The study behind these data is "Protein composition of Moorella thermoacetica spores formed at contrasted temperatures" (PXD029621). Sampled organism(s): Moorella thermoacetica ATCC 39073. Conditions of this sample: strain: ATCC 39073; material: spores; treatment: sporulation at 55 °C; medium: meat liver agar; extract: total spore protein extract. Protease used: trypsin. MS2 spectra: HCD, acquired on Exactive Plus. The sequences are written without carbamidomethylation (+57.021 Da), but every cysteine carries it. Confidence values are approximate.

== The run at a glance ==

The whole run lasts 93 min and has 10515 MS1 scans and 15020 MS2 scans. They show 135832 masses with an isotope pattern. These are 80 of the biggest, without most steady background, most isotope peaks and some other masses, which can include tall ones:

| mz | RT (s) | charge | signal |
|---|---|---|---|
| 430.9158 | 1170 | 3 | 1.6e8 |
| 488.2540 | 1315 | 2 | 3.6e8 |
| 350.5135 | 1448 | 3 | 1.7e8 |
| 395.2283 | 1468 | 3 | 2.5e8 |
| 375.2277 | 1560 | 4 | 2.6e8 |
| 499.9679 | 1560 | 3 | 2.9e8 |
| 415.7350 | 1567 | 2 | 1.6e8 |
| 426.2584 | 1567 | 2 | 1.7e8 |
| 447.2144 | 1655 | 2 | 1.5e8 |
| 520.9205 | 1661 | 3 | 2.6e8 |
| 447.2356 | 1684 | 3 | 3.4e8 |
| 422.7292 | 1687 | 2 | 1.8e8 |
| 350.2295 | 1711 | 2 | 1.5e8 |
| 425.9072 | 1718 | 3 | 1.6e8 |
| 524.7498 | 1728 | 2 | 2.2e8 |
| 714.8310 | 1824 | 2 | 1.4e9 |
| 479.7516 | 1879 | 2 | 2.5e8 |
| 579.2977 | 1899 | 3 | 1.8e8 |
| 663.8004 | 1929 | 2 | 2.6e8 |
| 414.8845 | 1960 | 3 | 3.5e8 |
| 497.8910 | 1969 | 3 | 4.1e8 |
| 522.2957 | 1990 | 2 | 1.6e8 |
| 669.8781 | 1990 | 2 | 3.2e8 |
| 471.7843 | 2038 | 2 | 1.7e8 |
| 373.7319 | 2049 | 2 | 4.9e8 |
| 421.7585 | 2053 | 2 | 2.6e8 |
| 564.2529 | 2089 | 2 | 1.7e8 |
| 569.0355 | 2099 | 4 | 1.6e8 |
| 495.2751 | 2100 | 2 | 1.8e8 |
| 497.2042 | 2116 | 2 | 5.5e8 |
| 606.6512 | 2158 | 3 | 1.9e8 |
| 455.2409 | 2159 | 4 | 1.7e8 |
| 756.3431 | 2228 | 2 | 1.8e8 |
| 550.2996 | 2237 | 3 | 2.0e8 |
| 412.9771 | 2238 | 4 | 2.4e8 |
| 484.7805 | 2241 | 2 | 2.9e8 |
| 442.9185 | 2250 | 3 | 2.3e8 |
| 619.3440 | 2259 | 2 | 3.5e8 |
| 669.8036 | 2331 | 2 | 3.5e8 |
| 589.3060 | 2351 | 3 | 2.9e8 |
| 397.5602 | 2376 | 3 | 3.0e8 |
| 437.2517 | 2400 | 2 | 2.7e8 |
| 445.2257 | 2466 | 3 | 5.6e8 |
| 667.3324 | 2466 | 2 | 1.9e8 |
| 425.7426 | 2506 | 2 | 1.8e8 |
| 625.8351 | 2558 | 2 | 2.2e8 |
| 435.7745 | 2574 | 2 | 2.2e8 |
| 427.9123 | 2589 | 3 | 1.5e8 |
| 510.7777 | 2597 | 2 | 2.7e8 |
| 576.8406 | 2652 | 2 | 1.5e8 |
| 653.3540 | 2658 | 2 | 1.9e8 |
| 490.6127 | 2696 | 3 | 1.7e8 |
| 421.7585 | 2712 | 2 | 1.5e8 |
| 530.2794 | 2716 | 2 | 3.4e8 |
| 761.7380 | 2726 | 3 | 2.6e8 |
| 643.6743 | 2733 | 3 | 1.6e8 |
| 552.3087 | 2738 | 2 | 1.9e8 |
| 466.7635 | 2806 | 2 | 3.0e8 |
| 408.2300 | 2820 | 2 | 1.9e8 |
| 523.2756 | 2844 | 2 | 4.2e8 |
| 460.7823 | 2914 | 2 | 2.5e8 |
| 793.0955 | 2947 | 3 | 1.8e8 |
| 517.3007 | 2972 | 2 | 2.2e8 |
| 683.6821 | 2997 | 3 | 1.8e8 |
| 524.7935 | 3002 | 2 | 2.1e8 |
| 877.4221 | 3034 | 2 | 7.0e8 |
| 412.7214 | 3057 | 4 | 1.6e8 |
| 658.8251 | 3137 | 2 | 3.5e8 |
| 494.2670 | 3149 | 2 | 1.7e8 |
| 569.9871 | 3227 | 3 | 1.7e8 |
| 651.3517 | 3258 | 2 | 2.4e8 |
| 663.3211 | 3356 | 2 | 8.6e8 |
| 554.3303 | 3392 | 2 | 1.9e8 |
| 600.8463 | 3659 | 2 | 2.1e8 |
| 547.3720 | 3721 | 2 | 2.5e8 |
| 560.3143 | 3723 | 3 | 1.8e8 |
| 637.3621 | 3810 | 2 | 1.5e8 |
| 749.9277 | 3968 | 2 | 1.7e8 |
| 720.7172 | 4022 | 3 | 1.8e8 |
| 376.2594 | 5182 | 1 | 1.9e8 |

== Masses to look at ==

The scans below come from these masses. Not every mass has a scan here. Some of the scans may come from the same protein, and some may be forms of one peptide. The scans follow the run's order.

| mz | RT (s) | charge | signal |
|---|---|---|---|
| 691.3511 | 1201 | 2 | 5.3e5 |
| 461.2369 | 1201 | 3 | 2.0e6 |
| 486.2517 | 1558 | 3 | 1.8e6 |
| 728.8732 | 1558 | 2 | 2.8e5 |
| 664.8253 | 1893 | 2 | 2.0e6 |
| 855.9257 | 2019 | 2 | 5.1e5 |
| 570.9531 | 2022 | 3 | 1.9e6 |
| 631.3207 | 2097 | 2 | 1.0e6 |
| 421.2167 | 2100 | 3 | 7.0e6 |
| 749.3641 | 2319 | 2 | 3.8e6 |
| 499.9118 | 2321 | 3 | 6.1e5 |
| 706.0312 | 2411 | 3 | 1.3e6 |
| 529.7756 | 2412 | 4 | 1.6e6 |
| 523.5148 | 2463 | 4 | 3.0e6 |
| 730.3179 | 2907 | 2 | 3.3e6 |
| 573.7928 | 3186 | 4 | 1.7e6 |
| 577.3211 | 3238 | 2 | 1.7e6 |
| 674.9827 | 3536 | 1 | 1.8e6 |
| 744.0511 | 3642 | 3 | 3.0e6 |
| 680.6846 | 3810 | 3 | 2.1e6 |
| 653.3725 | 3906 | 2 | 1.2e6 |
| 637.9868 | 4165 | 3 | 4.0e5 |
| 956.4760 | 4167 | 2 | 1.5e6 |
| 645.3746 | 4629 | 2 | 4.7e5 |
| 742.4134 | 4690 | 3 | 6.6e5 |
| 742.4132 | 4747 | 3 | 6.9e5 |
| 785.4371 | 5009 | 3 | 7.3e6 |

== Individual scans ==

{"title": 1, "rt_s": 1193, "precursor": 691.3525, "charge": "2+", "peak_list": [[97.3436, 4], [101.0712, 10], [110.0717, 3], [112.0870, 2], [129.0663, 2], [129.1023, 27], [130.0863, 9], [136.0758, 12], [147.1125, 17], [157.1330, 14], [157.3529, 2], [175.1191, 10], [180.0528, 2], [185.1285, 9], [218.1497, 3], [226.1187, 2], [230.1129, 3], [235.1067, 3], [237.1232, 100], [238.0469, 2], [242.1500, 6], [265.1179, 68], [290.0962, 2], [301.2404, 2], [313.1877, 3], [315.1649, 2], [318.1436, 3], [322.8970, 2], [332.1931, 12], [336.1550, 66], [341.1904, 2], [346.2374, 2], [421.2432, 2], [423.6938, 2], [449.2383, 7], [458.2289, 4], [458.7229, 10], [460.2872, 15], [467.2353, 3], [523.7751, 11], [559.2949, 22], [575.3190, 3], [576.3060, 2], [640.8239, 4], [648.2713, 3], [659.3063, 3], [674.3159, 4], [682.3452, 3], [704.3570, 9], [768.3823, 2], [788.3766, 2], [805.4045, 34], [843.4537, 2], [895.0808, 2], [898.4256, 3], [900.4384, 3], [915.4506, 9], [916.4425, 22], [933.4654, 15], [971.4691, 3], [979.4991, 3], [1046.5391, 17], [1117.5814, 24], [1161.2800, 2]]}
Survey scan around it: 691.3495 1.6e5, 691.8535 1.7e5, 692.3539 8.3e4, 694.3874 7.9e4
Explained peaks: 147.1125 -> y1 +K | 218.1497 -> y2 +A | 332.1931 -> y3 +N | 460.2872 -> y4 +K | 575.3190 -> y5 +D | 704.3570 -> y6 +E | 805.4045 -> y7 +T | 933.4654 -> y8 +Q | 467.2353 -> y8^2 | 1046.5391 -> y9 +L | 523.7751 -> y9^2 | 1117.5814 -> y10 +A | 559.2949 -> y10^2 | 640.8239 -> y11^2 +Y | 265.1179 -> b2 +TY | 336.1550 -> b3 +A | 449.2383 -> b4 +L | 129.1023 -> y1-18 | 130.0863 -> y1-17 | 315.1649 -> y3-17 | 788.3766 -> y7-17 | 915.4506 -> y8-18 | 916.4425 -> y8-17 | 458.2289 -> y8-18^2 | 458.7229 -> y8-17^2 | 318.1436 -> b3-18 | 237.1232 -> a2 | 421.2432 -> a4 | 682.3452 -> p-18^2 | 157.1330 -> internal-AL-28 | 185.1285 -> internal-AL | 230.1129 -> internal-QT | 235.1067 -> internal-YA | 242.1500 -> internal-LQ | 313.1877 -> internal-ALQ | 101.0712 -> imm. Q | 136.0758 -> imm. Y
Call: TYALQTEDKNAK 0.99
From: DUF1657 domain-containing protein (Moth_1787, Q2RHK1)

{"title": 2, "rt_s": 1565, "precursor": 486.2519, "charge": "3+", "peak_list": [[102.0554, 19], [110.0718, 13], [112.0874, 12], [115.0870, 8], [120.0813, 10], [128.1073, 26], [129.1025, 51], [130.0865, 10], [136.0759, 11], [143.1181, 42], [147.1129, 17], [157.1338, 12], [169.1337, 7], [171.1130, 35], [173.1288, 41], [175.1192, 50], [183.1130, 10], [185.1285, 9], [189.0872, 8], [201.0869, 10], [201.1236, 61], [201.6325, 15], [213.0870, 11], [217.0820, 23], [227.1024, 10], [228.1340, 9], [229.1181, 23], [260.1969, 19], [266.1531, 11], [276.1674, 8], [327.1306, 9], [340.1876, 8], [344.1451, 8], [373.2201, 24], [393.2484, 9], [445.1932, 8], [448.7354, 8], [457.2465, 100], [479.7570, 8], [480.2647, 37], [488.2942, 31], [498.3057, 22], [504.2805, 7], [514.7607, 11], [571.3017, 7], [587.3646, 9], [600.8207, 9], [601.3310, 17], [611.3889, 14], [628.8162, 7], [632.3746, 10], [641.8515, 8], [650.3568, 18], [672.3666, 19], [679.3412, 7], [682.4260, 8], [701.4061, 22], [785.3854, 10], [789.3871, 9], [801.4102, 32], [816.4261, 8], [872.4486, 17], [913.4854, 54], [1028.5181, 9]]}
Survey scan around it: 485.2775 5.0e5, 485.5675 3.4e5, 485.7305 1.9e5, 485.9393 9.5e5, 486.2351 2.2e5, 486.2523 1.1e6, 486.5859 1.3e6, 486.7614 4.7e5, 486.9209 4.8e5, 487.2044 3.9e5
Explained peaks: 147.1129 -> y1 +K | 488.2942 -> y4 +GQR | 587.3646 -> y5 +V | 701.4061 -> y6 +N | 816.4261 -> y7 +D | 913.4854 -> y8 +P | 457.2465 -> y8^2 | 1028.5181 -> y9 +D | 514.7607 -> y9^2 | 571.3017 -> y10^2 +L | 628.8162 -> y11^2 +D | 679.3412 -> y12^2 +T | 201.1236 -> b2 +VT | 129.1025 -> y1-18 | 130.0865 -> y1-17 | 448.7354 -> y8-17^2 | 183.1130 -> b2-18 | 173.1288 -> a2 | 327.1306 -> internal-PDN | 344.1451 -> internal-DLD | 445.1932 -> internal-TDLD | 112.0874 -> imm. R-17
Call: VTDLDPDNVGQRK 0.99
From: Putative heavy-metal chelation domain-containing protein (Moth_1438, Q2RIJ0)
Another precursor seems to contribute: VAEADLPTR (2+), giving 171.1130 -> b2 | 175.1192 -> y1 | 276.1674 -> y2 | 373.2201 -> y3 | 601.3310 -> y5 | 672.3666 -> y6 | 801.4102 -> y7 | 872.4486 -> y8

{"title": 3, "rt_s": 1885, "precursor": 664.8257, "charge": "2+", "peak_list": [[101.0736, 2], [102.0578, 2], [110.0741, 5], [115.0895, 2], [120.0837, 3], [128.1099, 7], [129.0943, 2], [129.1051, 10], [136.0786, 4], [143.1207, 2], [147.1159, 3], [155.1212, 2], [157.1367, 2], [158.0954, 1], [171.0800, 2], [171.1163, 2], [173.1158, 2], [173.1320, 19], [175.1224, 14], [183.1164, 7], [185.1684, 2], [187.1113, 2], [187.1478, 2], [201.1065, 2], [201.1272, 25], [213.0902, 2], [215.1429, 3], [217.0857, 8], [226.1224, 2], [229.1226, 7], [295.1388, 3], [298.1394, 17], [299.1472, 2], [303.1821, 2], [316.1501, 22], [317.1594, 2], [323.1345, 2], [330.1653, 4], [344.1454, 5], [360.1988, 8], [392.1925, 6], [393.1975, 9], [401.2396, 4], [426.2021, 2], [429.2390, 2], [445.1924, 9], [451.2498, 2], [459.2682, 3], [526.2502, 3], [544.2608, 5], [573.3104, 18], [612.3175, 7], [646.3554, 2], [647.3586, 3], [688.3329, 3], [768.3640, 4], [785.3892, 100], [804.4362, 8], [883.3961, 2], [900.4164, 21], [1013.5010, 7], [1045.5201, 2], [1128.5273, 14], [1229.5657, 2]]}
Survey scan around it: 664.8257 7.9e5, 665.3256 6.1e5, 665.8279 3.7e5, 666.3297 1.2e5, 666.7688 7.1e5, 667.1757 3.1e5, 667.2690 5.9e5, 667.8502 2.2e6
Relative to scan 2, the neutral mass is about 128.10 Da lighter. Shifted by that mass: scan 2's y4 to 360.1988 (y3 here), y5 to 459.2682 (y4 here), y6 to 573.3104 (y5 here), y7 to 688.3329 (y6 here), y8 to 785.3892 (y7 here).
Explained peaks: 360.1988 -> y3 +GQR | 459.2682 -> y4 +V | 573.3104 -> y5 +N | 688.3329 -> y6 +D | 785.3892 -> y7 +P | 393.1975 -> y7^2 | 900.4164 -> y8 +D | 1013.5010 -> y9 +L | 1128.5273 -> y10 +D | 1229.5657 -> y11 +T | 316.1501 -> b3 +VTD | 429.2390 -> b4 +L | 544.2608 -> b5 +D | 768.3640 -> y7-17 | 883.3961 -> y8-17 | 298.1394 -> b3-18 | 526.2502 -> b5-18 | 401.2396 -> a4 | 330.1653 -> internal-TDL | 344.1454 -> internal-DLD | 445.1924 -> internal-TDLD
Call: VTDLDPDNVGQR 0.99
From: Putative heavy-metal chelation domain-containing protein (Moth_1438, Q2RIJ0)

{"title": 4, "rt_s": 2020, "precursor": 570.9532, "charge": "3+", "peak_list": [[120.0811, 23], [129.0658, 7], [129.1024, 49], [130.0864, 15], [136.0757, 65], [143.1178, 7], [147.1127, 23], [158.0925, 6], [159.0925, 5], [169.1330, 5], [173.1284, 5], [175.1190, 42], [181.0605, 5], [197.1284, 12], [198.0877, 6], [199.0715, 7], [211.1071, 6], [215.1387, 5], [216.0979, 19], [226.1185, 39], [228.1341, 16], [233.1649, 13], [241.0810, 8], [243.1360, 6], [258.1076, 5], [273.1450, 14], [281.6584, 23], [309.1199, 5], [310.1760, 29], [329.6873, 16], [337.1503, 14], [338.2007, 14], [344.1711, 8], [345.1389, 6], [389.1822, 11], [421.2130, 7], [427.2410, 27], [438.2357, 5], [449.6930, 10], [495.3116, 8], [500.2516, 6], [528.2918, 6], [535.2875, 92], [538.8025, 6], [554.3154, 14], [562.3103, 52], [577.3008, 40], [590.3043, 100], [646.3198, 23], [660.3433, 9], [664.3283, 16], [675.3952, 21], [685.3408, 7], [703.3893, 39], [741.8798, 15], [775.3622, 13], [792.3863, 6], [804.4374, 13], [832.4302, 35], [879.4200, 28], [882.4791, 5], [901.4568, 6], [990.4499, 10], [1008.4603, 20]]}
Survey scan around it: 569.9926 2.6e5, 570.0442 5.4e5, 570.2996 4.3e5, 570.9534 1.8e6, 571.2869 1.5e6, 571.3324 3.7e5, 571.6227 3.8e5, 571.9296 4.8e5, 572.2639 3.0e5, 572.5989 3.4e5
Explained peaks: 147.1127 -> y1 +K | 310.1760 -> y2 +Y | 438.2357 -> y3 +Q | 535.2875 -> y4 +P | 664.3283 -> y5 +E | 792.3863 -> y6 +Q | 879.4200 -> y7 +S | 1008.4603 -> y8 +E | 427.2410 -> b4 | 590.3043 -> b5 +Y | 703.3893 -> b6 +L | 832.4302 -> b7 +E | 129.1024 -> y1-18 | 130.0864 -> y1-17 | 211.1071 -> y3-17^2 | 646.3198 -> y5-18 | 775.3622 -> y6-17 | 990.4499 -> y8-18 | 901.4568 -> b8-18 | 562.3103 -> a5 | 675.3952 -> a6 | 804.4374 -> a7 | 198.0877 -> internal-SQ-18 | 215.1387 -> internal-LE-28 | 216.0979 -> internal-SQ | 226.1185 -> internal-PQ | 243.1360 -> internal-LE | 258.1076 -> internal-QE | 345.1389 -> internal-ESQ | 389.1822 -> internal-PQY | 136.0757 -> imm. Y
Call: GRVNYLESQEPQYK 0.99
From: DUF1657 domain-containing protein (Moth_1787, Q2RHK1)

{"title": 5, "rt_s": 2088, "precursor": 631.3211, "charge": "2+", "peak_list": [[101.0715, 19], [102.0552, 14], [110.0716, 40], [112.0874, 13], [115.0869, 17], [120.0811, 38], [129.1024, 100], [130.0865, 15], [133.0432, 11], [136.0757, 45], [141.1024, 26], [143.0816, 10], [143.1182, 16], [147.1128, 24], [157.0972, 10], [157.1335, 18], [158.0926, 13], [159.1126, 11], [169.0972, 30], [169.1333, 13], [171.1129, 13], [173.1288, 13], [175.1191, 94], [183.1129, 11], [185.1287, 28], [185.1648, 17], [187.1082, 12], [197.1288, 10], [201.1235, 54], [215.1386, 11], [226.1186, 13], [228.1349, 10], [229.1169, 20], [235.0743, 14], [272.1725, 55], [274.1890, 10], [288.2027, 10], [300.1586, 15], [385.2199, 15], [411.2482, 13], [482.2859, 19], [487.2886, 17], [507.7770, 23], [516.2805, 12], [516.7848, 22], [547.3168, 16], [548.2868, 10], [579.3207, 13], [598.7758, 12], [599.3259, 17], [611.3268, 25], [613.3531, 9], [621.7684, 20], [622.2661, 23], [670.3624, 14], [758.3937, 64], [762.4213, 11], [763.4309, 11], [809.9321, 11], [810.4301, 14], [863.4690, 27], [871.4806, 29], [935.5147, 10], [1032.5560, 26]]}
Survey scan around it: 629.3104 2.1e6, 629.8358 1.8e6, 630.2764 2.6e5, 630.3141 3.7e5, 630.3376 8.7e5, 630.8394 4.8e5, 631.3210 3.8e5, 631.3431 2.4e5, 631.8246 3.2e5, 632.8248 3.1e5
Explained peaks: 175.1191 -> y1 +R | 274.1890 -> y2 +V | 411.2482 -> y3 +H | 482.2859 -> y4 +A | 611.3268 -> y5 +E | 758.3937 -> y6 +F | 871.4806 -> y7 +I | 157.0972 -> b2 +VG | 158.0926 -> y1-17 | 226.1186 -> b3-18 | 129.1024 -> a2 | 599.3259 -> p-64^2 | 102.0552 -> imm. E | 110.0716 -> imm. H | 112.0874 -> imm. R-17 | 120.0811 -> imm. F
Call: VGSM(+15.99)IFEAHVR 0.99
From: Copper-sensing transcriptional repressor CsoR (Moth_1674, Q2RHW3)

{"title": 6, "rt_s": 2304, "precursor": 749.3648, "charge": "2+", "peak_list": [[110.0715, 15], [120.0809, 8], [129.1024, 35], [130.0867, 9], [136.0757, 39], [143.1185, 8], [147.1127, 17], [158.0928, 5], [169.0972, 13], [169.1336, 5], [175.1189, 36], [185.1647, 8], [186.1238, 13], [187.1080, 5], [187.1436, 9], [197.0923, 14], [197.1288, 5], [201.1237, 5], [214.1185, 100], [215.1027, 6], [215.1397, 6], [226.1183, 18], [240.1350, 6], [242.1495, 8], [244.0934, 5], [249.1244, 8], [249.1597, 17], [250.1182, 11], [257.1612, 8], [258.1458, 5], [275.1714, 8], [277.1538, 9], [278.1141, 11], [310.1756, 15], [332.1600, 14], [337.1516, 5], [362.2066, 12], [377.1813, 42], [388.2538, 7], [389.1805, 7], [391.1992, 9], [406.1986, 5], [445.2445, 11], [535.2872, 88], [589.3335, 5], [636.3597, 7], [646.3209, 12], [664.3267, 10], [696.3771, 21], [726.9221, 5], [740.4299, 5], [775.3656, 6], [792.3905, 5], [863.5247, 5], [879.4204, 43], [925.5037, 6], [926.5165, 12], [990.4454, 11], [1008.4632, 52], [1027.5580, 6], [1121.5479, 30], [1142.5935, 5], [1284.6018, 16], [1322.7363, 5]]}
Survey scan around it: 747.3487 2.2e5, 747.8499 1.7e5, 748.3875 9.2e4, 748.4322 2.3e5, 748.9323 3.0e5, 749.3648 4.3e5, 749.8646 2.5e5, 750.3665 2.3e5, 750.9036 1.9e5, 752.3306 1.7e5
Relative to scan 4, this peptide measures about 213.12 Da lighter. The peaks in common include that scan's y1, y2, y4, y5, y6, y7 and y8. Shifted by that mass: that scan's b4 to 214.1185 (b2 here), b5 to 377.1813 (b3 here).
Explained peaks: 147.1127 -> y1 +K | 310.1756 -> y2 +Y | 535.2872 -> y4 +PQ | 664.3267 -> y5 +E | 792.3905 -> y6 +Q | 879.4204 -> y7 +S | 1008.4632 -> y8 +E | 1121.5479 -> y9 +L | 1284.6018 -> y10 +Y | 214.1185 -> b2 +VN | 377.1813 -> b3 +Y | 129.1024 -> y1-18 | 130.0867 -> y1-17 | 646.3209 -> y5-18 | 775.3656 -> y6-17 | 990.4454 -> y8-18 | 197.0923 -> b2-17 | 186.1238 -> a2 | 226.1183 -> internal-PQ | 249.1597 -> internal-YL-28 | 250.1182 -> internal-NY-28 | 277.1538 -> internal-YL | 278.1141 -> internal-NY | 389.1805 -> internal-PQY | 391.1992 -> internal-NYL | 406.1986 -> internal-YLE | 136.0757 -> imm. Y
Call: VNYLESQEPQYK 0.99
From: DUF1657 domain-containing protein (Moth_1787, Q2RHK1)

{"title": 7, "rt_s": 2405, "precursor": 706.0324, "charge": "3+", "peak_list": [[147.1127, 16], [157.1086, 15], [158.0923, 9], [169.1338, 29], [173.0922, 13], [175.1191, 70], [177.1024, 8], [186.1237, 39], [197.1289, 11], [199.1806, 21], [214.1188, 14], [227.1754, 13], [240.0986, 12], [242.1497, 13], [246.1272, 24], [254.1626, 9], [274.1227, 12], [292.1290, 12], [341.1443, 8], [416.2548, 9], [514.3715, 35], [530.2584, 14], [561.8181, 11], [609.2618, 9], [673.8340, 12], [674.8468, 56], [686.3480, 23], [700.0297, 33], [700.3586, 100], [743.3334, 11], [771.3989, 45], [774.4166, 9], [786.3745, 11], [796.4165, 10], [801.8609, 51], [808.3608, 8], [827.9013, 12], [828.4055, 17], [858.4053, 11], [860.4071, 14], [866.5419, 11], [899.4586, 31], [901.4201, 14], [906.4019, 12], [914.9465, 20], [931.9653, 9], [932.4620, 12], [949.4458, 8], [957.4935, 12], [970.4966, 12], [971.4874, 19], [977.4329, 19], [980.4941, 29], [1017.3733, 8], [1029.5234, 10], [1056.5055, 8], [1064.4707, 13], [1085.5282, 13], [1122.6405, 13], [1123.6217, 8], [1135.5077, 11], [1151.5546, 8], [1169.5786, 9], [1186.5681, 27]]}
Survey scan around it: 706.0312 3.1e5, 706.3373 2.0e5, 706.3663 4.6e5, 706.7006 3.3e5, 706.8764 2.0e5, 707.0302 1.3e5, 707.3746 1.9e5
Explained peaks: 175.1191 -> y1 +R | 514.3715 -> y4 +LLL | 774.4166 -> y13^2 | 931.9653 -> y16^2 +GEE | 980.4941 -> y17^2 +P | 254.1626 -> b2 +RP | 743.3334 -> b7 | 906.4019 -> b8 +Y | 977.4329 -> b9 +A | 801.8609 -> b14^2 | 858.4053 -> b15^2 +L | 914.9465 -> b16^2 +L | 971.4874 -> b17^2 +L | 157.1086 -> y1-18 | 158.0923 -> y1-17 | 561.8181 -> y9-17^2 | 949.4458 -> a9 | 700.0297 -> p-18^3 | 700.3586 -> p-17^3 | 932.4620 -> y16^2 isotope
Call: RPGEESSYAPQREDLLLR 0.99
From: Copper-sensing transcriptional repressor CsoR (Moth_1674, Q2RHW3)
Another precursor seems to contribute: IITDAGAPAEDLAR (2+), giving 227.1754 -> b2 | 771.3989 -> y7 | 899.4586 -> y9 | 970.4966 -> y10 | 1085.5282 -> y11 | 1186.5681 -> y12

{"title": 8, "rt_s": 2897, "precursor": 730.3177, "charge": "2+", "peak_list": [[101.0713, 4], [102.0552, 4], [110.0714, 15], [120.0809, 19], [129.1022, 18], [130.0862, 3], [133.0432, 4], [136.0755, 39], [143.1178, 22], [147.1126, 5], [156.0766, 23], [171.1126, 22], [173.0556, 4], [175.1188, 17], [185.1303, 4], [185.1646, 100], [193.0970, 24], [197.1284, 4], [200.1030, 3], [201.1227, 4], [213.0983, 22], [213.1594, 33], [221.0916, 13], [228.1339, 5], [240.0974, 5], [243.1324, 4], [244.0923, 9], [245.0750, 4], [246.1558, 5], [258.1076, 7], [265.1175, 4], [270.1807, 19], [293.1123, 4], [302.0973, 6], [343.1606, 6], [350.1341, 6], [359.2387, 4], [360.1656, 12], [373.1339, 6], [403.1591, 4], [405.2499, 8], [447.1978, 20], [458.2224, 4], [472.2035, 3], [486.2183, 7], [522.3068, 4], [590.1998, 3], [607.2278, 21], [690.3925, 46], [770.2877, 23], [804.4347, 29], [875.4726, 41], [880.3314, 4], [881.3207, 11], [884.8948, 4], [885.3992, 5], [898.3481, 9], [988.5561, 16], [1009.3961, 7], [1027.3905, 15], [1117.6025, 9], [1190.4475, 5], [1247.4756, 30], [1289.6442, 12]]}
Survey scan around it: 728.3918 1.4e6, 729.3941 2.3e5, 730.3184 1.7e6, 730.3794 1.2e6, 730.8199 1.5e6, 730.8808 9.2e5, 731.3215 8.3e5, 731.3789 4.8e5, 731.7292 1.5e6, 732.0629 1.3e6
Explained peaks: 156.0766 -> y1 +H | 213.0983 -> y2 +G | 360.1656 -> y3 +F | 447.1978 -> y4 +S | 607.2278 -> y5 +C | 770.2877 -> y6 +Y | 898.3481 -> y7 +Q | 1027.3905 -> y8 +E | 1190.4475 -> y9 +Y | 1247.4756 -> y10 +G | 213.1594 -> b2 +LV | 270.1807 -> b3 +G | 880.3314 -> y7-18 | 881.3207 -> y7-17 | 185.1646 -> a2 | 193.0970 -> internal-GY-28 | 221.0916 -> internal-GY | 240.0974 -> internal-EQ-18 | 258.1076 -> internal-EQ | 265.1175 -> internal-YE-28 | 293.1123 -> internal-YE | 350.1341 -> internal-GYE | 101.0713 -> imm. Q | 102.0552 -> imm. E | 110.0714 -> imm. H | 120.0809 -> imm. F | 133.0432 -> imm. C(cam) | 136.0755 -> imm. Y
Call: LVGYEQYCSFGH 0.99
From: Putative heavy-metal chelation domain-containing protein (Moth_1438, Q2RIJ0)
Another precursor seems to contribute: VAGDELANPAYLAR (2+), giving 171.1126 -> b2 | 175.1188 -> y1 | 228.1339 -> b3 | 246.1558 -> y2 | 343.1606 -> b4 | 359.2387 -> y3 | 472.2035 -> b5 | 690.3925 -> y6 | 804.4347 -> y7 | 875.4726 -> y8 | 988.5561 -> y9 | 1117.6025 -> y10 | 1289.6442 -> y12

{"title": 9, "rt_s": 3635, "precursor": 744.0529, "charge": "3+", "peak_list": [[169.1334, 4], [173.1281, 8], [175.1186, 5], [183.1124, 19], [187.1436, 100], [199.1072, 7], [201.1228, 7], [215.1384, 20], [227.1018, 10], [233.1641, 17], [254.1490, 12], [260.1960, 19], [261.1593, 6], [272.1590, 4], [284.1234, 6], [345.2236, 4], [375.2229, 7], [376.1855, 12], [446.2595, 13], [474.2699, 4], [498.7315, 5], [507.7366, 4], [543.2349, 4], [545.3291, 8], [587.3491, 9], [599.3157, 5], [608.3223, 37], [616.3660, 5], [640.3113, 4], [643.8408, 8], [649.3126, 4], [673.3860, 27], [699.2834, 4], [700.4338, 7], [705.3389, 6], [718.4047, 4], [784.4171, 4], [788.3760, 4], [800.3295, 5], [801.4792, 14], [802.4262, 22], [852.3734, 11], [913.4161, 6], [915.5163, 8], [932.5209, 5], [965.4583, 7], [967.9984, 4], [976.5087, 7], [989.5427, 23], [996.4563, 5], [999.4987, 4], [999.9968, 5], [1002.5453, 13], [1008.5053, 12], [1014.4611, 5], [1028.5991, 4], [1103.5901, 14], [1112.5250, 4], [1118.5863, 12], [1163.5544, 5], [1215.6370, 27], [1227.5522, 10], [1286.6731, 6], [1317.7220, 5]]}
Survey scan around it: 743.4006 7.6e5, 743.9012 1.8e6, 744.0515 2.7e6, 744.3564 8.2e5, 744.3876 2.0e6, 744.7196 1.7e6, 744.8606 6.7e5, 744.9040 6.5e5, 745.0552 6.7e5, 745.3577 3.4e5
Explained peaks: 260.1960 -> y2 +LK | 375.2229 -> y3 +D | 446.2595 -> y4 +A | 545.3291 -> y5 +V | 616.3660 -> y6 +A | 673.3860 -> y7 +G | 802.4262 -> y8 +E | 915.5163 -> y9 +L | 1002.5453 -> y10 +S | 1103.5901 -> y11 +T | 1317.7220 -> y13 +TL | 1008.5053 -> y19^2 | 215.1384 -> b2 +TI | 272.1590 -> b3 +G | 913.4161 -> b8 | 1014.4611 -> b9 +T | 507.7366 -> b9^2 | 784.4171 -> y8-18 | 976.5087 -> y19-64^2 | 999.4987 -> y19-18^2 | 999.9968 -> y19-17^2 | 254.1490 -> b3-18 | 996.4563 -> b9-18 | 498.7315 -> b9-18^2 | 649.3126 -> b12-18^2 | 187.1436 -> a2 | 173.1281 -> internal-SL-28 | 183.1124 -> internal-SL-18 | 201.1228 -> internal-SL
Call: TIGTQM(+15.99)HQTLTSLEGAVADLK 0.99
From: DUF1657 domain-containing protein (Moth_1787, Q2RHK1)
Another precursor seems to contribute: FLDFIM(+15.99)SDEVQK (2+), giving 261.1593 -> b2 | 376.1855 -> b3 | 705.3389 -> y6 | 852.3734 -> y7 | 965.4583 -> y8 | 1112.5250 -> y9 | 1227.5522 -> y10

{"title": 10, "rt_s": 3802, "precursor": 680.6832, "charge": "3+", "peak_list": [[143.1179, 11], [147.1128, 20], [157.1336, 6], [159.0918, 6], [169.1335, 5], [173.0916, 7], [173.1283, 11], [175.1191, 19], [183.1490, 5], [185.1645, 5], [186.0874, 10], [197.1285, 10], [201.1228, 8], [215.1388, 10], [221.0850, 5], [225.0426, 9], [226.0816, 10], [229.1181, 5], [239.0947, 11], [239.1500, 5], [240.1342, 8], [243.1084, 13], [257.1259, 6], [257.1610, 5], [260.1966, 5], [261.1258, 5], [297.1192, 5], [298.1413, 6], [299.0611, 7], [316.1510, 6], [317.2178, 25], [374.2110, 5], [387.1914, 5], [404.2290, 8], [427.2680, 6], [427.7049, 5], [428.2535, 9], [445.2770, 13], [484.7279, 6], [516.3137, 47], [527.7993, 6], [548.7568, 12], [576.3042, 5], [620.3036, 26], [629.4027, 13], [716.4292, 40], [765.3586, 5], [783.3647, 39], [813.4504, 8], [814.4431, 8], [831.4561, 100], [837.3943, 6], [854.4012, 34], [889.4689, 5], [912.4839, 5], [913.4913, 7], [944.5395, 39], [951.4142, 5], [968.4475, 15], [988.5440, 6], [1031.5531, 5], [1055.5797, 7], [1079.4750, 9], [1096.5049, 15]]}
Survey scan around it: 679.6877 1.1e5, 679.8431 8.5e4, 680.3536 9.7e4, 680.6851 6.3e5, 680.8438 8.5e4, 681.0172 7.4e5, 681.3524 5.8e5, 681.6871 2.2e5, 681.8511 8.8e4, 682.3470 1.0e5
Explained peaks: 147.1128 -> y1 +K | 260.1966 -> y2 +L | 317.2178 -> y3 +G | 445.2770 -> y4 +Q | 516.3137 -> y5 +A | 629.4027 -> y6 +I | 716.4292 -> y7 +S | 831.4561 -> y8 +D | 944.5395 -> y9 +L | 257.1610 -> b2 +KQ | 404.2290 -> b3 +F | 620.3036 -> b5 +TD | 783.3647 -> b6 +Y | 854.4012 -> b7 +A | 427.7049 -> b7^2 | 968.4475 -> b8 +N | 484.7279 -> b8^2 | 1096.5049 -> b9 +Q | 548.7568 -> b9^2 | 427.2680 -> y4-18 | 428.2535 -> y4-17 | 813.4504 -> y8-18 | 1055.5797 -> y10-17 | 527.7993 -> y10-18^2 | 239.1500 -> b2-18 | 240.1342 -> b2-17 | 765.3586 -> b6-18 | 951.4142 -> b8-17 | 1079.4750 -> b9-17 | 173.1283 -> internal-SI-28 | 186.0874 -> internal-AN | 201.1228 -> internal-SI | 229.1181 -> internal-LD | 243.1084 -> internal-NQ | 257.1259 -> internal-AQG | 298.1413 -> internal-LDS-18 | 316.1510 -> internal-LDS
Call: KQFTDYANQLDSIAQGLK 0.99
From: DUF1657 domain-containing protein (Moth_1787, Q2RHK1)

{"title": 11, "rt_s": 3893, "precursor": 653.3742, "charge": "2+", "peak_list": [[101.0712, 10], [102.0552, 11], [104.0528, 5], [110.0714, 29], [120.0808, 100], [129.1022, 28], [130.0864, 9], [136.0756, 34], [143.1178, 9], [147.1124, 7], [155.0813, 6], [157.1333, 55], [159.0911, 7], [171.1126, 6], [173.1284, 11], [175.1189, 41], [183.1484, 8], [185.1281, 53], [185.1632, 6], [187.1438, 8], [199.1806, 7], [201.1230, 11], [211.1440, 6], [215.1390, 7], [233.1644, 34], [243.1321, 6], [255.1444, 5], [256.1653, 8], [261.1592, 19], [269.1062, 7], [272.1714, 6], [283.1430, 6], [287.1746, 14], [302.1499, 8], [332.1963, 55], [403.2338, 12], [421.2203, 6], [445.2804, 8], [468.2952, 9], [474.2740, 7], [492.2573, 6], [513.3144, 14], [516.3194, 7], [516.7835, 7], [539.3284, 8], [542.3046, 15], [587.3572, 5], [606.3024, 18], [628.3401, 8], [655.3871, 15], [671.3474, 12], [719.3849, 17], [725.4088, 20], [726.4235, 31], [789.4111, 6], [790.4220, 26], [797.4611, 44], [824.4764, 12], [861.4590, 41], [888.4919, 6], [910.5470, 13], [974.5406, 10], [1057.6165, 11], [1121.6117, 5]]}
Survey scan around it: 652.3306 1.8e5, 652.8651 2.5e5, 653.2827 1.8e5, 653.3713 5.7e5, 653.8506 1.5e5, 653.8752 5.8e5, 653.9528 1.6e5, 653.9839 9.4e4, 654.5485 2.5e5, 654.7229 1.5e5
Explained peaks: 175.1189 -> y1 +R | 421.2203 -> y3 +VM(+15.99) | 492.2573 -> y4 +A | 606.3024 -> y5 +N | 719.3849 -> y6 +L | 790.4220 -> y7 +A | 861.4590 -> y8 +A | 974.5406 -> y9 +I | 1121.6117 -> y10 +F | 185.1281 -> b2 +AI | 332.1963 -> b3 +F | 445.2804 -> b4 +I | 516.3194 -> b5 +A | 587.3572 -> b6 +A | 542.3046 -> y5-64 | 655.3871 -> y6-64 | 726.4235 -> y7-64 | 910.5470 -> y9-64 | 1057.6165 -> y10-64 | 797.4611 -> b8-17 | 157.1333 -> a2 | 143.1178 -> internal-AV-28 | 171.1126 -> internal-AV | 233.1644 -> internal-IF-28 | 256.1653 -> internal-IAA | 261.1592 -> internal-IF | 403.2338 -> internal-FIAA | 104.0528 -> imm. M | 120.0808 -> imm. F
Call: AIFIAALNAVM(+15.99)R 0.99
From: Putative heavy-metal chelation domain-containing protein (Moth_1438, Q2RIJ0)
Another precursor seems to contribute: ATFYVWAPVPR (2+), giving 272.1714 -> y2 | 468.2952 -> y4 | 539.3284 -> y5 | 725.4088 -> y6 | 824.4764 -> y7

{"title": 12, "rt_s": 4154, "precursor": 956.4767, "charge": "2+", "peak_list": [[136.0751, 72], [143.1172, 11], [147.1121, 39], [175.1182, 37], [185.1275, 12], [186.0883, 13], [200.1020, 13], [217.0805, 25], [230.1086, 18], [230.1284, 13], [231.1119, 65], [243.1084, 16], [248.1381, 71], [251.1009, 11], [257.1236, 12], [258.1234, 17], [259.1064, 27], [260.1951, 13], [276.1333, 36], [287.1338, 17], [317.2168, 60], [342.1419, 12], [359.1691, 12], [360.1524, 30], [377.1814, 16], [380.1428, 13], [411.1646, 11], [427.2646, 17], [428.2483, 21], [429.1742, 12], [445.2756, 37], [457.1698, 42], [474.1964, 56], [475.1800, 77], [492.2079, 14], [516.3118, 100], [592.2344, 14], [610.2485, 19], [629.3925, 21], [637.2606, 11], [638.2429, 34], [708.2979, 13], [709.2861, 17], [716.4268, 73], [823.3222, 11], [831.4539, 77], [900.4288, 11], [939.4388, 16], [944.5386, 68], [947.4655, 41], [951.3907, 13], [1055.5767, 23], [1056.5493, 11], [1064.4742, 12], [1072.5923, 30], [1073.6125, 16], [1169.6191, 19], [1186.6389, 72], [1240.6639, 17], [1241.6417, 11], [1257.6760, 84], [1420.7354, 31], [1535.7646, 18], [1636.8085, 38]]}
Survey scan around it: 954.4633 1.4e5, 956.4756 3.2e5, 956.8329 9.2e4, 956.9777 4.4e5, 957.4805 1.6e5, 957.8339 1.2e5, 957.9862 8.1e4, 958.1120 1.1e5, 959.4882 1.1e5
Compared with scan 10, the neutral mass is about 128.09 Da lighter. The peaks in common include scan 10's y2, y3, y4, y5, y6, y7, y8 and y9. Shifted by that mass: scan 10's b3 to 276.1333 (b2 here), b5 to 492.2079 (b4 here).
Explained peaks: 147.1121 -> y1 +K | 260.1951 -> y2 +L | 317.2168 -> y3 +G | 445.2756 -> y4 +Q | 516.3118 -> y5 +A | 629.3925 -> y6 +I | 716.4268 -> y7 +S | 831.4539 -> y8 +D | 944.5386 -> y9 +L | 1072.5923 -> y10 +Q | 1186.6389 -> y11 +N | 1257.6760 -> y12 +A | 1420.7354 -> y13 +Y | 1535.7646 -> y14 +D | 1636.8085 -> y15 +T | 276.1333 -> b2 +QF | 377.1814 -> b3 +T | 492.2079 -> b4 +D | 427.2646 -> y4-18 | 428.2483 -> y4-17 | 1055.5767 -> y10-17 | 1169.6191 -> y11-17 | 258.1234 -> b2-18 | 259.1064 -> b2-17 | 359.1691 -> b3-18 | 360.1524 -> b3-17 | 474.1964 -> b4-18 | 475.1800 -> b4-17 | 637.2606 -> b5-18 | 638.2429 -> b5-17 | 708.2979 -> b6-18 | 709.2861 -> b6-17 | 823.3222 -> b7-17 | 248.1381 -> a2 | 947.4655 -> p-18^2 | 185.1275 -> internal-IA | 186.0883 -> internal-AN | 200.1020 -> internal-AQ | 217.0805 -> internal-TD | 243.1084 -> internal-NQ | 257.1236 -> internal-AQG | 380.1428 -> internal-TDY | 136.0751 -> imm. Y
Call: QFTDYANQLDSIAQGLK 0.99
From: DUF1657 domain-containing protein (Moth_1787, Q2RHK1)

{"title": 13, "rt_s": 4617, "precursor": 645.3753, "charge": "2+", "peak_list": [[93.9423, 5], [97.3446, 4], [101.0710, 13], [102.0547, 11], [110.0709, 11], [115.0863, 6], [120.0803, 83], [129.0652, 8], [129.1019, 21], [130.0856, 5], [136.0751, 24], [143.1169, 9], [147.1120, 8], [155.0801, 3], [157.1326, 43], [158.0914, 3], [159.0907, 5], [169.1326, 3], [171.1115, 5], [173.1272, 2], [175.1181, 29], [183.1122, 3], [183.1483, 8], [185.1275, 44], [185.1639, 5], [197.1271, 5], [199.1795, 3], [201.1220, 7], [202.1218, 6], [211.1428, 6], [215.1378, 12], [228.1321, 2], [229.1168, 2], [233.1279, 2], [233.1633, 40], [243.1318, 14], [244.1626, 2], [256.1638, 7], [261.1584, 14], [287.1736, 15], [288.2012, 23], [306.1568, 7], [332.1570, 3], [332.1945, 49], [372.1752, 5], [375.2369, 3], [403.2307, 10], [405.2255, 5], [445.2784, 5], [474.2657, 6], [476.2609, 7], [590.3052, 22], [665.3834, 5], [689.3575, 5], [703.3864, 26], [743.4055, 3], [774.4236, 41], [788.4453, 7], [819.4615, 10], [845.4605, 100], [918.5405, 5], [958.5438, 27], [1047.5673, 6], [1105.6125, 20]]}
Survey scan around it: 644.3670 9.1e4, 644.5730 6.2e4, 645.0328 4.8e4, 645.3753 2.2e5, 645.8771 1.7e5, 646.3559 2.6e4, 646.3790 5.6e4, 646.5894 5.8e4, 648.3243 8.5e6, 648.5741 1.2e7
Compared with scan 11, this peptide measures about 16.00 Da lighter. Shared peaks include scan 11's b2, b3, b4 and y1. Moved by the same mass: scan 11's y3 to 405.2255, y4 to 476.2609, y5 to 590.3052, y6 to 703.3864, y7 to 774.4236.
Explained peaks: 175.1181 -> y1 +R | 306.1568 -> y2 +M | 405.2255 -> y3 +V | 476.2609 -> y4 +A | 590.3052 -> y5 +N | 703.3864 -> y6 +L | 774.4236 -> y7 +A | 845.4605 -> y8 +A | 958.5438 -> y9 +I | 1105.6125 -> y10 +F | 185.1275 -> b2 +AI | 332.1945 -> b3 +F | 445.2784 -> b4 +I | 158.0914 -> y1-17 | 157.1326 -> a2 | 143.1169 -> internal-AV-28 | 171.1115 -> internal-AV | 228.1321 -> internal-LN | 233.1633 -> internal-IF-28 | 256.1638 -> internal-IAA | 261.1584 -> internal-IF | 403.2307 -> internal-FIAA | 120.0803 -> imm. F
Call: AIFIAALNAVMR 0.99
From: Putative heavy-metal chelation domain-containing protein (Moth_1438, Q2RIJ0)

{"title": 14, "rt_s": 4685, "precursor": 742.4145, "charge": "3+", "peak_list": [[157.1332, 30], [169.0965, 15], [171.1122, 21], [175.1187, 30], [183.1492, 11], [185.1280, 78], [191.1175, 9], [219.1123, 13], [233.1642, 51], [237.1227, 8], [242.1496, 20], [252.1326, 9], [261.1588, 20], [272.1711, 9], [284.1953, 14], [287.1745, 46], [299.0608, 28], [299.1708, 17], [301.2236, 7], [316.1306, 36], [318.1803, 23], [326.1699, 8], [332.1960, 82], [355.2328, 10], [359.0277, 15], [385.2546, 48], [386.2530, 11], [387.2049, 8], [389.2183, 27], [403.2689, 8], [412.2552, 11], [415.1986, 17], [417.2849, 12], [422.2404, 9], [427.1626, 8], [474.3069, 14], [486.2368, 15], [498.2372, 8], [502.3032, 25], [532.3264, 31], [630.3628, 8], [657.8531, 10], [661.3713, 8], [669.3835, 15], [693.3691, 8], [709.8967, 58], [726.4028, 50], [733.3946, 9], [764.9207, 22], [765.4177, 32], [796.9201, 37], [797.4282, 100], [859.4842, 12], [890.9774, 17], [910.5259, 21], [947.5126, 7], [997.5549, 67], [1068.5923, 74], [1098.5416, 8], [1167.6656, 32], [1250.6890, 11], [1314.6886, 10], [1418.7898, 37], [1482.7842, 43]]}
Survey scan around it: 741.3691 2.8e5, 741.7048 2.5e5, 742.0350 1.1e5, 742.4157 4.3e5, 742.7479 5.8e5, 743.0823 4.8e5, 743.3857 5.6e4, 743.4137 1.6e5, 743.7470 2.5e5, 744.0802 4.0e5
Explained peaks: 175.1187 -> y1 +R | 385.2546 -> y3 +PI | 532.3264 -> y4 +F | 669.3835 -> y5 +H | 726.4028 -> y6 +G | 910.5259 -> y8 +LA | 997.5549 -> y9 +S | 1068.5923 -> y10 +A | 1167.6656 -> y11 +V | 1314.6886 -> y12 +M(+15.99) | 657.8531 -> y12^2 | 693.3691 -> y13^2 +A | 1482.7842 -> y14 +P | 890.9774 -> y17^2 +GLQ | 947.5126 -> y18^2 +I | 185.1280 -> b2 +IA | 332.1960 -> b3 +F | 502.3032 -> b5 +IG | 1250.6890 -> y12-64 | 661.3713 -> y13-64^2 | 1418.7898 -> y14-64 | 796.9201 -> y15-18^2 | 157.1332 -> a2 | 474.3069 -> a5 | 169.0965 -> internal-PA | 171.1122 -> internal-IG | 191.1175 -> internal-AF-28 | 219.1123 -> internal-AF | 233.1642 -> internal-FI-28 | 242.1496 -> internal-LQ | 261.1588 -> internal-FI | 284.1953 -> internal-IGL | 299.1708 -> internal-GLQ | 316.1306 -> internal-PAM(+15.99) | 318.1803 -> internal-FIG | 389.2183 -> internal-AFIG | 412.2552 -> internal-IGLQ | 415.1986 -> internal-PAM(+15.99)V | 486.2368 -> internal-PAM(+15.99)VA
Call: IAFIGLQPAM(+15.99)VASLAGHFPIR 0.99
From: Putative heavy-metal chelation domain-containing protein (Moth_1438, Q2RIJ0)

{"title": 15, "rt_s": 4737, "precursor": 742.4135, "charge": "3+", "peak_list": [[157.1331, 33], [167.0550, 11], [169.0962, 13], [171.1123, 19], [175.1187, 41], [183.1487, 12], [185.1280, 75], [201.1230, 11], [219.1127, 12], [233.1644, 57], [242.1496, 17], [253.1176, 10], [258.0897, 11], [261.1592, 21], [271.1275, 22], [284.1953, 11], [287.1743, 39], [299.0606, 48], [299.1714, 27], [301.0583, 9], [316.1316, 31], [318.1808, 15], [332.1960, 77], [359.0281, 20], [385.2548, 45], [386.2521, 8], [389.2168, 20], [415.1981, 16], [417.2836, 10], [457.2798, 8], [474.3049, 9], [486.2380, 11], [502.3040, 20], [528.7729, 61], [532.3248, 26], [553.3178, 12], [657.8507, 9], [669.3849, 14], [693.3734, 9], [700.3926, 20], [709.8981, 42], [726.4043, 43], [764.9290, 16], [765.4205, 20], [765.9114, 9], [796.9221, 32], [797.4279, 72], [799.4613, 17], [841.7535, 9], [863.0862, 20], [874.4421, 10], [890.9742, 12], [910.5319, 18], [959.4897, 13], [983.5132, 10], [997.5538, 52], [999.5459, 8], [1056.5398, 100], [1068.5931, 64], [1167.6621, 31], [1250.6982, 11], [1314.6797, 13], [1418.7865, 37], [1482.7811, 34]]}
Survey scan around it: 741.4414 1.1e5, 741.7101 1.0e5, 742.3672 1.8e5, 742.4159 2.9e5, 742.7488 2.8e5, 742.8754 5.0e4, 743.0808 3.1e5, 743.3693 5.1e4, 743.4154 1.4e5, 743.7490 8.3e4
Same precursor as scan 14. The peaks in common include scan 14's y9, y10, y11, y12, y12^2, y13^2, y14 and y17^2.
Explained peaks: 175.1187 -> y1 +R | 385.2548 -> y3 +PI | 532.3248 -> y4 +F | 669.3849 -> y5 +H | 726.4043 -> y6 +G | 797.4279 -> y7 +A | 910.5319 -> y8 +L | 997.5538 -> y9 +S | 1068.5931 -> y10 +A | 1167.6621 -> y11 +V | 1314.6797 -> y12 +M(+15.99) | 657.8507 -> y12^2 | 693.3734 -> y13^2 +A | 1482.7811 -> y14 +P | 890.9742 -> y17^2 +GLQ | 185.1280 -> b2 +IA | 332.1960 -> b3 +F | 502.3040 -> b5 +IG | 1250.6982 -> y12-64 | 1418.7865 -> y14-64 | 796.9221 -> y15-18^2 | 157.1331 -> a2 | 474.3049 -> a5 | 169.0962 -> internal-PA | 171.1123 -> internal-IG | 201.1230 -> internal-SL | 219.1127 -> internal-AF | 233.1644 -> internal-FI-28 | 242.1496 -> internal-LQ | 261.1592 -> internal-FI | 284.1953 -> internal-IGL | 299.1714 -> internal-GLQ | 316.1316 -> internal-PAM(+15.99) | 318.1808 -> internal-FIG | 389.2168 -> internal-AFIG | 415.1981 -> internal-PAM(+15.99)V | 486.2380 -> internal-PAM(+15.99)VA
Call: IAFIGLQPAM(+15.99)VASLAGHFPIR 0.99
From: Putative heavy-metal chelation domain-containing protein (Moth_1438, Q2RIJ0)

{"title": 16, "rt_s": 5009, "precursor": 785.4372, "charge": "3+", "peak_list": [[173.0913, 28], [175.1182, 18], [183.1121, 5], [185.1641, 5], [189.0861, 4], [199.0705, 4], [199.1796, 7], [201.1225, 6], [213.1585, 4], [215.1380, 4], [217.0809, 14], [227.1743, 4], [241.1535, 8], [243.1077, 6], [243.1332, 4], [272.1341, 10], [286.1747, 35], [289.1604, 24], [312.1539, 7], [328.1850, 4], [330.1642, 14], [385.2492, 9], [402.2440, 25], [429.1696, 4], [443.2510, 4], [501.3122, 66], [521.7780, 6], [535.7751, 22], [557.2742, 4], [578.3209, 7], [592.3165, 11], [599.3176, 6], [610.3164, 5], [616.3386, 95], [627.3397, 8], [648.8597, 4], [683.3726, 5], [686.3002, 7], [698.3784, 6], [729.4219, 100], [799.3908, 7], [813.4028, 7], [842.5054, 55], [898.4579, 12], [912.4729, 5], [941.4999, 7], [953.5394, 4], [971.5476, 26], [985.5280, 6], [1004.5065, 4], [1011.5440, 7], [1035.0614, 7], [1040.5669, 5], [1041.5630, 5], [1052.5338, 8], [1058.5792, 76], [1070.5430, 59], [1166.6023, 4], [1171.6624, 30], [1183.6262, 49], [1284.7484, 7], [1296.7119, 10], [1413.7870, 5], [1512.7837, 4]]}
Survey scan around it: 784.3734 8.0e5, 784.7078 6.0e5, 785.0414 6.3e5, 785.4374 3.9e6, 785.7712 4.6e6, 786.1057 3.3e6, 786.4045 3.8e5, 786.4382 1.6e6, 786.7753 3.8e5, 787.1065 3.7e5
Explained peaks: 175.1182 -> y1 +R | 289.1604 -> y2 +N | 402.2440 -> y3 +L | 501.3122 -> y4 +V | 616.3386 -> y5 +D | 729.4219 -> y6 +I | 842.5054 -> y7 +L | 971.5476 -> y8 +E | 1058.5792 -> y9 +S | 1171.6624 -> y10 +I | 1284.7484 -> y11 +I | 1413.7870 -> y12 +E | 985.5280 -> y17^2 | 1035.0614 -> y18^2 +V | 173.0913 -> b2 +TA | 286.1747 -> b3 +I | 627.3397 -> b6 +VNQ | 698.3784 -> b7 +A | 813.4028 -> b8 +D | 941.4999 -> b9 +K | 1070.5430 -> b10 +E | 535.7751 -> b10^2 | 1183.6262 -> b11 +I | 592.3165 -> b11^2 | 1296.7119 -> b12 +I | 648.8597 -> b12^2 | 1512.7837 -> b14 +SE | 272.1341 -> y2-17 | 599.3176 -> y5-17 | 953.5394 -> y8-18 | 1040.5669 -> y9-18 | 610.3164 -> b6-17 | 1052.5338 -> b10-18 | 1166.6023 -> b11-17 | 683.3726 -> b13-18^2 | 183.1121 -> internal-IS-18 | 185.1641 -> internal-IV-28 | 189.0861 -> internal-SE-28 | 199.0705 -> internal-SE-18 | 199.1796 -> internal-II-28 | 201.1225 -> internal-IS | 213.1585 -> internal-IV | 215.1380 -> internal-EI-28 | 217.0809 -> internal-SE | 227.1743 -> internal-II | 243.1077 -> internal-NQ | 243.1332 -> internal-EI | 312.1539 -> internal-ISE-18 | 328.1850 -> internal-IDV | 330.1642 -> internal-ISE | 429.1696 -> internal-NQAD | 443.2510 -> internal-EIIS | 1041.5630 -> y9-18 isotope
Call: TAIVNQADKEIISELIDVLNR 0.99
From: Copper-sensing transcriptional repressor CsoR (Moth_1674, Q2RHW3)

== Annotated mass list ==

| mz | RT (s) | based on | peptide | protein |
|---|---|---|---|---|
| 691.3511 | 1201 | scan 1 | TYALQTEDKNAK | DUF1657 domain-containing protein (Q2RHK1) |
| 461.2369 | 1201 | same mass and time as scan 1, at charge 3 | TYALQTEDKNAK | DUF1657 domain-containing protein (Q2RHK1) |
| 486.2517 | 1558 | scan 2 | VTDLDPDNVGQRK | Putative heavy-metal chelation domain-containing protein (Q2RIJ0) |
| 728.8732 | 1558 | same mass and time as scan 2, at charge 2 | VTDLDPDNVGQRK | Putative heavy-metal chelation domain-containing protein (Q2RIJ0) |
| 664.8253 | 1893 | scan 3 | VTDLDPDNVGQR | Putative heavy-metal chelation domain-containing protein (Q2RIJ0) |
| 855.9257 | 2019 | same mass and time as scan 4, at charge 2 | GRVNYLESQEPQYK | DUF1657 domain-containing protein (Q2RHK1) |
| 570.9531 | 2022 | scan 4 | GRVNYLESQEPQYK | DUF1657 domain-containing protein (Q2RHK1) |
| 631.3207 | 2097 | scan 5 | VGSM(+15.99)IFEAHVR | Copper-sensing transcriptional repressor CsoR (Q2RHW3) |
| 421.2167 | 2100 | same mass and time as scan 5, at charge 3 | VGSM(+15.99)IFEAHVR | Copper-sensing transcriptional repressor CsoR (Q2RHW3) |
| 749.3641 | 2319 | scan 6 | VNYLESQEPQYK | DUF1657 domain-containing protein (Q2RHK1) |
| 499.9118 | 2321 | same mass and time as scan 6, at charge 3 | VNYLESQEPQYK | DUF1657 domain-containing protein (Q2RHK1) |
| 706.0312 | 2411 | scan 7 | RPGEESSYAPQREDLLLR | Copper-sensing transcriptional repressor CsoR (Q2RHW3) |
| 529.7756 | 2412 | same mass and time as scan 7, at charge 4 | RPGEESSYAPQREDLLLR | Copper-sensing transcriptional repressor CsoR (Q2RHW3) |
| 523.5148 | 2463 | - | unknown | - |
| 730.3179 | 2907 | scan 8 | LVGYEQYCSFGH | Putative heavy-metal chelation domain-containing protein (Q2RIJ0) |
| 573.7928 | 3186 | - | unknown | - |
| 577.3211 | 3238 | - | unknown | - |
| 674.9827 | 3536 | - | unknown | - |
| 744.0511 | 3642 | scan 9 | TIGTQM(+15.99)HQTLTSLEGAVADLK | DUF1657 domain-containing protein (Q2RHK1) |
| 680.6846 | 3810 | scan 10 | KQFTDYANQLDSIAQGLK | DUF1657 domain-containing protein (Q2RHK1) |
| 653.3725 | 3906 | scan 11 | AIFIAALNAVM(+15.99)R | Putative heavy-metal chelation domain-containing protein (Q2RIJ0) |
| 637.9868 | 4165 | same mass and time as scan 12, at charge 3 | QFTDYANQLDSIAQGLK | DUF1657 domain-containing protein (Q2RHK1) |
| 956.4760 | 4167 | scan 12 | QFTDYANQLDSIAQGLK | DUF1657 domain-containing protein (Q2RHK1) |
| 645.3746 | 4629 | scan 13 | AIFIAALNAVMR | Putative heavy-metal chelation domain-containing protein (Q2RIJ0) |
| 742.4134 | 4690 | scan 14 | IAFIGLQPAM(+15.99)VASLAGHFPIR | Putative heavy-metal chelation domain-containing protein (Q2RIJ0) |
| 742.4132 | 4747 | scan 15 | IAFIGLQPAM(+15.99)VASLAGHFPIR | Putative heavy-metal chelation domain-containing protein (Q2RIJ0) |
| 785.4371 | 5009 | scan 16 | TAIVNQADKEIISELIDVLNR | Copper-sensing transcriptional repressor CsoR (Q2RHW3) |

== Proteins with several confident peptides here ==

- Scans 1, 4, 6, 9, 10 and 12: 6 peptides of DUF1657 domain-containing protein (Moth_1787, Q2RHK1). These scans cover residues 2-66 of its 77 residues.
- Scans 2, 3, 8, 11, 13, 14 and 15: 5 peptides of Putative heavy-metal chelation domain-containing protein (Moth_1438, Q2RIJ0). These scans cover residues 96-107, 143-176 and 231-242 of its 242 residues.
- Scans 5, 7 and 16: 3 peptides of Copper-sensing transcriptional repressor CsoR (Moth_1674, Q2RHW3). These scans cover residues 4-21, 59-69 and 74-94 of its 97 residues.